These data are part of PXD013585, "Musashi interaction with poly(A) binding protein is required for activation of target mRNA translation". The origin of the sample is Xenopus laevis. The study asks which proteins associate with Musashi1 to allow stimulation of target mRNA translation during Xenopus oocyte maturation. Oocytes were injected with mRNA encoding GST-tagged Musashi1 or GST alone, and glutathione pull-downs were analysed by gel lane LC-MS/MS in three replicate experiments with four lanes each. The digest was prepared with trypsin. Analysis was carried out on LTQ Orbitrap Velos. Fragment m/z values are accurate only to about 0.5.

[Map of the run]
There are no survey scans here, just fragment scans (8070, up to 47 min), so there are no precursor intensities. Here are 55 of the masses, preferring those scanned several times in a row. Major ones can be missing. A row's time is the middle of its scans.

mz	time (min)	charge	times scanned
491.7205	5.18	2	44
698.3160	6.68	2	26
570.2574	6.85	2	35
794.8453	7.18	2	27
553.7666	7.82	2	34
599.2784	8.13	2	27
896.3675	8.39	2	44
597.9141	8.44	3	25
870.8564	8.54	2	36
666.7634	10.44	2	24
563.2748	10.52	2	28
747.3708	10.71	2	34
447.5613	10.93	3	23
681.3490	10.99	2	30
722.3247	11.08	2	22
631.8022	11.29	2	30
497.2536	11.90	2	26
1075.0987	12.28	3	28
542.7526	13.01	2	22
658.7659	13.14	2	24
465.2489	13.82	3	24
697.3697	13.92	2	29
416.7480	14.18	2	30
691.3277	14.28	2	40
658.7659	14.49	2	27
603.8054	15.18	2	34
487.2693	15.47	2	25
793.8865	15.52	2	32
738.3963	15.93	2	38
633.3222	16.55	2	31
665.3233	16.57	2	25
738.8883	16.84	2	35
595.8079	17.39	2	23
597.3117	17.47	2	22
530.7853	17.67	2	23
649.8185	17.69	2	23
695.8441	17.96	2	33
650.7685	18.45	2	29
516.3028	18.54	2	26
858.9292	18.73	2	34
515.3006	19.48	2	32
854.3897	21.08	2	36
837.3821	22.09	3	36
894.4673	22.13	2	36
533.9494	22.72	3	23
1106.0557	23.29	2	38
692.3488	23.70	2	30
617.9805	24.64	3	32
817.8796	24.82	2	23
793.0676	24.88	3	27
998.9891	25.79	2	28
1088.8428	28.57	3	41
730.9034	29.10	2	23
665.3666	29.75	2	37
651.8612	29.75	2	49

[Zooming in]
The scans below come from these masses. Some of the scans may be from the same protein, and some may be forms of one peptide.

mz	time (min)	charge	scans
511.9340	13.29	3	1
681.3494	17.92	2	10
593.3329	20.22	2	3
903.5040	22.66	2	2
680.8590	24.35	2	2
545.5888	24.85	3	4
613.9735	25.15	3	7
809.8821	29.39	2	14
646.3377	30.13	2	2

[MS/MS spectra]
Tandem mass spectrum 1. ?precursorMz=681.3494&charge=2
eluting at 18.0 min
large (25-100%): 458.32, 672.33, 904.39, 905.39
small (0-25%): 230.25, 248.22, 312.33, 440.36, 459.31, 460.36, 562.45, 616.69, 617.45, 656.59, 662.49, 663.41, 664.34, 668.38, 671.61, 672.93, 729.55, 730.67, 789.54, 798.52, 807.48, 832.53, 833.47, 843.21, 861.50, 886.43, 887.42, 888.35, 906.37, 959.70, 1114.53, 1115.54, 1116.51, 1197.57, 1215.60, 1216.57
Peaks accounted for:
230.25 → y2-H2O
248.22 → y2
440.36 → y4-H2O
458.32 → y4
459.31 → y4 13C
672.33 → p-H2O++
729.55 → y6
730.67 → y6 13C
789.54 → b6
886.43 → b7-H2O
904.39 → b7
905.39 → b7 13C
1114.53 → b9
1115.54 → b9 13C
1197.57 → b10-H2O
Peptide call: EC(cam)LVMRDPLTK (99%)
From: RNA-binding protein Musashi homolog 1 (XELAEV_18007554mg, A0A974I5H7)

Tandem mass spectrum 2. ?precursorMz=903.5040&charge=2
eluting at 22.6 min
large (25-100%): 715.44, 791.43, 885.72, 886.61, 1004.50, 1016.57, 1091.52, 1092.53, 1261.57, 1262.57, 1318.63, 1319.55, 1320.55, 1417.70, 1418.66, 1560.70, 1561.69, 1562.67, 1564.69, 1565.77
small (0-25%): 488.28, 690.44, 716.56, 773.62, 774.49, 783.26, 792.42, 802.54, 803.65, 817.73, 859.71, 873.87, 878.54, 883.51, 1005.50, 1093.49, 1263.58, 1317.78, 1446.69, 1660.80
Peaks accounted for:
488.28 → b4
690.44 → y6
715.44 → b7
716.56 → b7 13C
783.26 → y15++
791.43 → y7
792.42 → y7 13C
802.54 → b8
883.51 → b9-H2O
1004.50 → y9
1005.50 → y9 13C
1091.52 → y10
1092.53 → y10 13C
1261.57 → y12
1262.57 → y12 13C
1318.63 → y13
1319.55 → y13 13C
1417.70 → y14
1418.66 → y14 13C
1560.70 → b15
1561.69 → b15 13C
1564.69 → y15
1565.77 → y15 13C
1660.80 → y16-NH3
Peptide call: KIFVGGLSVNTTVEDVK (99%)
From: RNA-binding protein Musashi homolog 1 (XELAEV_18007554mg, A0A974I5H7)

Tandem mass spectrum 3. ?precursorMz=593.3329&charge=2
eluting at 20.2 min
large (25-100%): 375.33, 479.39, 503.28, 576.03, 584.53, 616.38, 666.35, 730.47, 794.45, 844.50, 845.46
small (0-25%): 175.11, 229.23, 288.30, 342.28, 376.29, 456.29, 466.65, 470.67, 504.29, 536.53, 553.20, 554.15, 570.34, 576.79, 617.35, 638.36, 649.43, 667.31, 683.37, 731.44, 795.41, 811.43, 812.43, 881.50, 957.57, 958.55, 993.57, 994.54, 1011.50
Peaks accounted for:
175.11 → y1
229.23 → b2
342.28 → b3
479.39 → y8++
503.28 → y4
504.29 → y4 13C
536.53 → y9++
553.20 → b5-NH3
554.15 → b5-NH3 13C
570.34 → b5
584.53 → p-H2O++
616.38 → y5
617.35 → y5 13C
666.35 → b6-NH3
667.31 → b6-NH3 13C
683.37 → b6
794.45 → b7-H2O
812.43 → b7
844.50 → y7
845.46 → y7 13C
957.57 → y8
958.55 → y8 13C
993.57 → b9-H2O
994.54 → b9-NH3
1011.50 → b9
Peptide call: NNIDLLEKAR (98%)
From: Proline-serine-threonine phosphatase-interacting protein 1 (pstpip1.L, A0A8J0UQL8)

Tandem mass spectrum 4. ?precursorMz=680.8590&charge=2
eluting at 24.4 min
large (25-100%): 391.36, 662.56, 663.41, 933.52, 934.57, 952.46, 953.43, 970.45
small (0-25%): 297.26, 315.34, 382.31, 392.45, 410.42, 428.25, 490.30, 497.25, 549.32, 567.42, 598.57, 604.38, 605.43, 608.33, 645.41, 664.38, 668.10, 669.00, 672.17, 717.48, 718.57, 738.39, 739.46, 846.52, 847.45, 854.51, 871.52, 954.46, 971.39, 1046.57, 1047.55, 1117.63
Peaks accounted for:
297.26 → b3-H2O
315.34 → b3
391.36 → y3
392.45 → y3 13C
428.25 → b4
490.30 → y4
497.25 → b5-H2O
604.38 → y5
605.43 → y5 13C
672.17 → p-H2O++
717.48 → y6
718.57 → y6 13C
846.52 → y7
847.45 → y7 13C
854.51 → b8-NH3
871.52 → b8
933.52 → y8
934.57 → y8 13C
952.46 → b9-H2O
953.43 → b9-H2O 13C
970.45 → b9
971.39 → b9 13C
1046.57 → y9
1047.55 → y9 13C
1117.63 → y10
Peptide call: ENALSELNVPFK (90%); or ENALSQLDVPFK (5%)
More than one peptide fits the precursor and some of the fragments.
From: Vacuolar protein sorting-associated protein 13C isoform X1 (vps13c.L, A0A8J1MMF3)

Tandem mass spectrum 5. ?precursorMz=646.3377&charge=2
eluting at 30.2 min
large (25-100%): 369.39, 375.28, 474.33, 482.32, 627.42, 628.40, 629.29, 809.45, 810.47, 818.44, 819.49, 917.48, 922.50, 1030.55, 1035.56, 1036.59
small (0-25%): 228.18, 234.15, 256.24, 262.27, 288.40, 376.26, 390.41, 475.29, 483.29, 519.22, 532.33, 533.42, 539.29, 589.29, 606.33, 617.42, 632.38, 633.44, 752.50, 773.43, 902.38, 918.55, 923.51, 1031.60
Peaks accounted for:
234.15 → a2
262.27 → b2
375.28 → b3
376.26 → b3 13C
474.33 → b4
475.29 → b4 13C
519.22 → y4
589.29 → y9++
632.38 → y5
773.43 → b6
818.44 → y6
819.49 → y6 13C
902.38 → b7
917.48 → y7
918.55 → y7 13C
1030.55 → y8
1031.60 → y8 13C
Peptide call: NFLVWLEDQK (99%)
From: RNA transcription, translation and transport factor protein (rtraf, Q63ZS0)

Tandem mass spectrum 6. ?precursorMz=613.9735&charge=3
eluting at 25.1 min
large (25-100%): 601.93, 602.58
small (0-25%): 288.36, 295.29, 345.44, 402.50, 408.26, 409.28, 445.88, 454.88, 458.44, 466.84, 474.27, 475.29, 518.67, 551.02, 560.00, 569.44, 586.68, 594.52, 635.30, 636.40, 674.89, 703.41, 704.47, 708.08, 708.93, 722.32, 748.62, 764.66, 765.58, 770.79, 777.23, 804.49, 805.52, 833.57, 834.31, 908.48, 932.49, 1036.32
Peaks accounted for:
288.36 → y2
295.29 → b2
345.44 → y3
408.26 → b3
409.28 → b3 13C
454.88 → b8++
466.84 → y8++
474.27 → y4
475.29 → y4 13C
560.00 → y9++
569.44 → b10++
602.58 → y5
635.30 → b6
636.40 → b6 13C
674.89 → b12-H2O++
703.41 → y6
708.08 → y13-H2O++
722.32 → b7
748.62 → b13++
764.66 → y14-H2O++
804.49 → y7
805.52 → y7 13C
833.57 → b15++
908.48 → b8
932.49 → y8
Peptide call: M(ox)FIGGLSWQTTQEGLR (99%)
From: RNA-binding protein Musashi homolog 1 (XELAEV_18007554mg, A0A974I5H7)

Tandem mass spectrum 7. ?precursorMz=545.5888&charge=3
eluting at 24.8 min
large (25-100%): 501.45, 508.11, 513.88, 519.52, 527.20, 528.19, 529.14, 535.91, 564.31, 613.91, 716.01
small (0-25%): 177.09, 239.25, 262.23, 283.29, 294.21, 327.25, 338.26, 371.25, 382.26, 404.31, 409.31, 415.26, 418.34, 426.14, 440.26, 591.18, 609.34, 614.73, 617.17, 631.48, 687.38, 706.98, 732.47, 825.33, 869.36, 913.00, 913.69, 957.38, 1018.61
Peaks accounted for:
177.09 → a2
262.23 → y2 or b3
409.31 → b4
418.34 → y4
440.26 → y8++
508.11 → b5
513.88 → y9++
564.31 → y10++
591.18 → b6-H2O
609.34 → b6 or b11++
613.91 → y11++
617.17 → y6
687.38 → y12++ or b13++
706.98 → y13-H2O++
716.01 → y13++
732.47 → y7
1018.61 → b9
Peptide call: GFGFVTFM(ox)DQAGVDK (99%)
From: RNA-binding protein Musashi homolog 1 (XELAEV_18007554mg, A0A974I5H7)

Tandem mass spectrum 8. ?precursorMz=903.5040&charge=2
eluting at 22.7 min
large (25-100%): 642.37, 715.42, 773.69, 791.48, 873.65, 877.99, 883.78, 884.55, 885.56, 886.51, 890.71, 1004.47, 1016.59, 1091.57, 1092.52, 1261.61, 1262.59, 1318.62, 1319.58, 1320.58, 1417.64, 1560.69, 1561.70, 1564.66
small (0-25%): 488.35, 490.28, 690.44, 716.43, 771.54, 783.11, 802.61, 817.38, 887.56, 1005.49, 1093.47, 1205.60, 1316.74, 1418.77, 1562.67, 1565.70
The same precursor as scan 2 and at about the same time. Shared peaks include that scan's y7, y9, y10, y12, y13, y14, y15 and y15++.
Peaks accounted for:
488.35 → b4
490.28 → y4
690.44 → y6
715.42 → b7
716.43 → b7 13C
783.11 → y15++
791.48 → y7
802.61 → b8
1004.47 → y9
1005.49 → y9 13C
1091.57 → y10
1092.52 → y10 13C
1261.61 → y12
1262.59 → y12 13C
1316.74 → b13
1318.62 → y13
1319.58 → y13 13C
1417.64 → y14
1418.77 → y14 13C
1560.69 → b15
1561.70 → b15 13C
1564.66 → y15
1565.70 → y15 13C
Peptide call: KIFVGGLSVNTTVEDVK (99%)
From: RNA-binding protein Musashi homolog 1 (XELAEV_18007554mg, A0A974I5H7)

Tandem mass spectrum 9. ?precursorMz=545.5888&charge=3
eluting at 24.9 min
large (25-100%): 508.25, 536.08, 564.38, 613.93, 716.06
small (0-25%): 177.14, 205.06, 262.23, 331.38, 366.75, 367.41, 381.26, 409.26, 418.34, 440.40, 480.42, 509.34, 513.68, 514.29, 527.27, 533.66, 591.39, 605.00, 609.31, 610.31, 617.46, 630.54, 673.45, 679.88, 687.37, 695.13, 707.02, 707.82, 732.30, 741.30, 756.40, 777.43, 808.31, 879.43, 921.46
The same precursor as scan 7 and at about the same time. Shared peaks include scan 7's y4, y6, y7, y8++, y9++, y10++, y11++ and y13++.
Peaks accounted for:
177.14 → a2
205.06 → b2
366.75 → y7++
381.26 → a4
409.26 → b4
418.34 → y4
440.40 → y8++
480.42 → a5
508.25 → b5
509.34 → b5 13C
513.68 → y9++
564.38 → y10++
591.39 → b6-H2O
605.00 → y11-H2O++
609.31 → b6 or b11++
613.93 → y11++
617.46 → y6
687.37 → y12++ or b13++
707.02 → y13-H2O++
716.06 → y13++
732.30 → y7
756.40 → b7
879.43 → y8
Peptide call: GFGFVTFM(ox)DQAGVDK (99%)
From: RNA-binding protein Musashi homolog 1 (XELAEV_18007554mg, A0A974I5H7)

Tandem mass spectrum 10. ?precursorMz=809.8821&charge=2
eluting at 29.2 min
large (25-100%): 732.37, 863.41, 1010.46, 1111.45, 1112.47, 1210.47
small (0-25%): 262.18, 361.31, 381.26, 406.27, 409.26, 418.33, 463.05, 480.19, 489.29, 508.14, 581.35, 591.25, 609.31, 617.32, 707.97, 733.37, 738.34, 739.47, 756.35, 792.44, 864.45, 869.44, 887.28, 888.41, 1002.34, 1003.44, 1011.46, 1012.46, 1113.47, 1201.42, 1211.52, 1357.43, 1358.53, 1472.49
Relative to scan 7, the neutral mass is about 15.99 Da lighter. Recurring here: that scan's b4, b5, y4, y6 and y7. Shifted by that mass, divided by the ion's charge: scan 7's b9 to 1002.34, y13++ to 707.97.
Peaks accounted for:
262.18 → y2 or b3
361.31 → y3
381.26 → a4
409.26 → b4
418.33 → y4
480.19 → a5
489.29 → y5
508.14 → b5
581.35 → a6
591.25 → b6-H2O
609.31 → b6
617.32 → y6
707.97 → y13++
732.37 → y7
733.37 → y7 13C
738.34 → b7-H2O
739.47 → b7-H2O 13C
756.35 → b7
863.41 → y8
864.45 → y8 13C
869.44 → b8-H2O
887.28 → b8
888.41 → b8 13C
1002.34 → b9
1010.46 → y9
1011.46 → y9 13C
1111.45 → y10
1112.47 → y10 13C
1201.42 → b11
1210.47 → y11
1211.52 → y11 13C
1357.43 → y12 or b13
1472.49 → b14
Peptide call: GFGFVTFMDQAGVDK (99%)
From: RNA-binding protein Musashi homolog 1 (XELAEV_18007554mg, A0A974I5H7)

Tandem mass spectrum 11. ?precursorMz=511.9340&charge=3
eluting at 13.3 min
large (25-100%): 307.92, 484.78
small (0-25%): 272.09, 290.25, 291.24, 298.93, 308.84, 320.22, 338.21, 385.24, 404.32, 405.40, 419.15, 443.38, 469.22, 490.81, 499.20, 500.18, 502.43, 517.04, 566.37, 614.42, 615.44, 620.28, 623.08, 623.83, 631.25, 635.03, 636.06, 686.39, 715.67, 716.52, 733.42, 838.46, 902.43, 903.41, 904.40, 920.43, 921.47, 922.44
Peaks accounted for:
307.92 → y5++
385.24 → b3-H2O
404.32 → y3
405.40 → y3 13C
443.38 → y7++
500.18 → b8-H2O++
517.04 → y8++
614.42 → y5
615.44 → y5 13C
623.08 → y10++
902.43 → b7-H2O
903.41 → b7-H2O 13C
920.43 → b7
921.47 → b7 13C
Peptide call: EC(cam)LVM(ox)RDPLTKR (99%)
From: RNA-binding protein Musashi homolog 1 (XELAEV_18007554mg, A0A974I5H7)

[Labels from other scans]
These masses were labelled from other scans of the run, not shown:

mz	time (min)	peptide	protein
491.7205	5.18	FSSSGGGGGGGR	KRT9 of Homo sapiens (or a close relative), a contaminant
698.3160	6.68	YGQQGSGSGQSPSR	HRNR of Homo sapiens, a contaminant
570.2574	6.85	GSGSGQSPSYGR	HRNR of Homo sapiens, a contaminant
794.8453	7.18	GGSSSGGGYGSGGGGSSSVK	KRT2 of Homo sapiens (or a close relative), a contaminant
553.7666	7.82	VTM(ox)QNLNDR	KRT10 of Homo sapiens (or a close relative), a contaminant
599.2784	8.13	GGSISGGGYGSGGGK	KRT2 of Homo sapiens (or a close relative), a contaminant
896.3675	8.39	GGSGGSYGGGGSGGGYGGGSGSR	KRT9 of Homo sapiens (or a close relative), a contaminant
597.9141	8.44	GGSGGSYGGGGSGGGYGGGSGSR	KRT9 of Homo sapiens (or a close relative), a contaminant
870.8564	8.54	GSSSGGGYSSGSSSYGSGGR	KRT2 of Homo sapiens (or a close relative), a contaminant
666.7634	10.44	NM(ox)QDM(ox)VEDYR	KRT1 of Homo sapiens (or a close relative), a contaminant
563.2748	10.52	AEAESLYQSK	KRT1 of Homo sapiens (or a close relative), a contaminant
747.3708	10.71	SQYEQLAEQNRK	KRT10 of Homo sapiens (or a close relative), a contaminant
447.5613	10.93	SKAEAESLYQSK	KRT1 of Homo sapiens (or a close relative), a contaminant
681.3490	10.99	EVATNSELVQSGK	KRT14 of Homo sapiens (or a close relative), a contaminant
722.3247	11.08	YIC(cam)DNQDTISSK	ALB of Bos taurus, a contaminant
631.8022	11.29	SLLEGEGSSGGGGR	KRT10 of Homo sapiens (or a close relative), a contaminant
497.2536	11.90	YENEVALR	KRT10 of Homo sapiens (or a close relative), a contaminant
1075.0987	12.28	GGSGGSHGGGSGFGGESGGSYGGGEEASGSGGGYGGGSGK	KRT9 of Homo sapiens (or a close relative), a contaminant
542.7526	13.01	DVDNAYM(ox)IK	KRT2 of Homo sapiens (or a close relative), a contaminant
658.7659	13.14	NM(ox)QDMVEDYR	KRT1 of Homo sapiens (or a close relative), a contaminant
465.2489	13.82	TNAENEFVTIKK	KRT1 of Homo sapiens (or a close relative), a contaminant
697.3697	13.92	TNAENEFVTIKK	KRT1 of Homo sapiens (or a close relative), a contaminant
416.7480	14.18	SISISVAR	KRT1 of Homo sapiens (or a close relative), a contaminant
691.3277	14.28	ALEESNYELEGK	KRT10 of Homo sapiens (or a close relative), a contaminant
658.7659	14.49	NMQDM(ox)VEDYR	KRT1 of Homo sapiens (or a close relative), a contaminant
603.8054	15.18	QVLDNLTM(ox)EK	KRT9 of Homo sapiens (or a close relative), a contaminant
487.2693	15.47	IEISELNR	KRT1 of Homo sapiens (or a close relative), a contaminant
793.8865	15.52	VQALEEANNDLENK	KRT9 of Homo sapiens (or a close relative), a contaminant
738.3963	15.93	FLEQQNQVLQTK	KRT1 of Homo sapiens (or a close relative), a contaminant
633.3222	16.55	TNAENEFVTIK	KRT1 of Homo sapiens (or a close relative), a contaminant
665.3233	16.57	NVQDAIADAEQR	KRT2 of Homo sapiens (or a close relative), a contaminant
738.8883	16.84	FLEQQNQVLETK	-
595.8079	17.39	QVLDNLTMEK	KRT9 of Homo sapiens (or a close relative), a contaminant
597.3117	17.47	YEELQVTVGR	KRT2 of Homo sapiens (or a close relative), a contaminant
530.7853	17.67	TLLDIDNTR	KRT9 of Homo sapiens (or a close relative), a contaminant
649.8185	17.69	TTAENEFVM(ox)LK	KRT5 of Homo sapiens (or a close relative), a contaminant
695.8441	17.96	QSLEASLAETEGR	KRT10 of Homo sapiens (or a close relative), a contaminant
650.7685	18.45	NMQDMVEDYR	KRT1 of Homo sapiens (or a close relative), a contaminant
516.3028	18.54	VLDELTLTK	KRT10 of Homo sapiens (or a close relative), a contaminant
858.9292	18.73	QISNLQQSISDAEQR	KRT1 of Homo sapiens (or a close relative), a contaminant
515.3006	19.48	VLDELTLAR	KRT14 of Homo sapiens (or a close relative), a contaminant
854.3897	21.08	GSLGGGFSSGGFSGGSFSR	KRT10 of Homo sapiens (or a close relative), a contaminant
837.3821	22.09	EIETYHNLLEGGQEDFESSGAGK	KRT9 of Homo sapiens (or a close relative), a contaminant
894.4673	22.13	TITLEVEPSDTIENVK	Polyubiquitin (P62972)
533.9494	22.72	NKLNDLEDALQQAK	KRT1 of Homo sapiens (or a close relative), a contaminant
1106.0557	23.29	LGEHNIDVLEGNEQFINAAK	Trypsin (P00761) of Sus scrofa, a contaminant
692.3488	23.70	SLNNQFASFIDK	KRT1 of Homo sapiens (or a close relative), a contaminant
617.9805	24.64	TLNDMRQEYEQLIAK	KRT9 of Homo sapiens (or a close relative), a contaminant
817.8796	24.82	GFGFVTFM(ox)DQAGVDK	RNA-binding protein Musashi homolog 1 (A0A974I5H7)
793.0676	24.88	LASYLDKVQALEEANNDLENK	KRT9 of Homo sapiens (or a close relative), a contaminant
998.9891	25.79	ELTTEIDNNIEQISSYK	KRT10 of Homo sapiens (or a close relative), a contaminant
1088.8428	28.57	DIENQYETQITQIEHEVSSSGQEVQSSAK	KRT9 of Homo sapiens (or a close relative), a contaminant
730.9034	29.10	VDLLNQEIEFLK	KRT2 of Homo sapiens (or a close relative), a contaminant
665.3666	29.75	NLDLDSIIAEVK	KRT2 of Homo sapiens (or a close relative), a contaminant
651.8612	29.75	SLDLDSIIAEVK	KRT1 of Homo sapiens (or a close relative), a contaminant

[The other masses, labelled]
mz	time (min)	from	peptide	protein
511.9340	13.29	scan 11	EC(cam)LVM(ox)RDPLTKR	RNA-binding protein Musashi homolog 1 (A0A974I5H7)
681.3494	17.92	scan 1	EC(cam)LVMRDPLTK	RNA-binding protein Musashi homolog 1 (A0A974I5H7)
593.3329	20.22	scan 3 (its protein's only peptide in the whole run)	NNIDLLEKAR	pstpip1.L (rests on one peptide)
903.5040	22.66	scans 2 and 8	KIFVGGLSVNTTVEDVK	RNA-binding protein Musashi homolog 1 (A0A974I5H7)
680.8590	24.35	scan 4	ENALSELNVPFK	vps13c.L
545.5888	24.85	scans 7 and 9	GFGFVTFM(ox)DQAGVDK	RNA-binding protein Musashi homolog 1 (A0A974I5H7)
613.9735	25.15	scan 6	M(ox)FIGGLSWQTTQEGLR	RNA-binding protein Musashi homolog 1 (A0A974I5H7)
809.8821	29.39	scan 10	GFGFVTFMDQAGVDK	RNA-binding protein Musashi homolog 1 (A0A974I5H7)
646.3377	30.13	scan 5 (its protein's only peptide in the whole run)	NFLVWLEDQK	rtraf (rests on one peptide)

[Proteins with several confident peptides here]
- Scans 1, 2, 6, 7, 8, 9, 10 and 11: 5 peptides of RNA-binding protein Musashi homolog 1 (XELAEV_18007554mg, A0A974I5H7). These scans cover residues 70-85, 96-107, 110-124 and 158-174 of its 388 residues.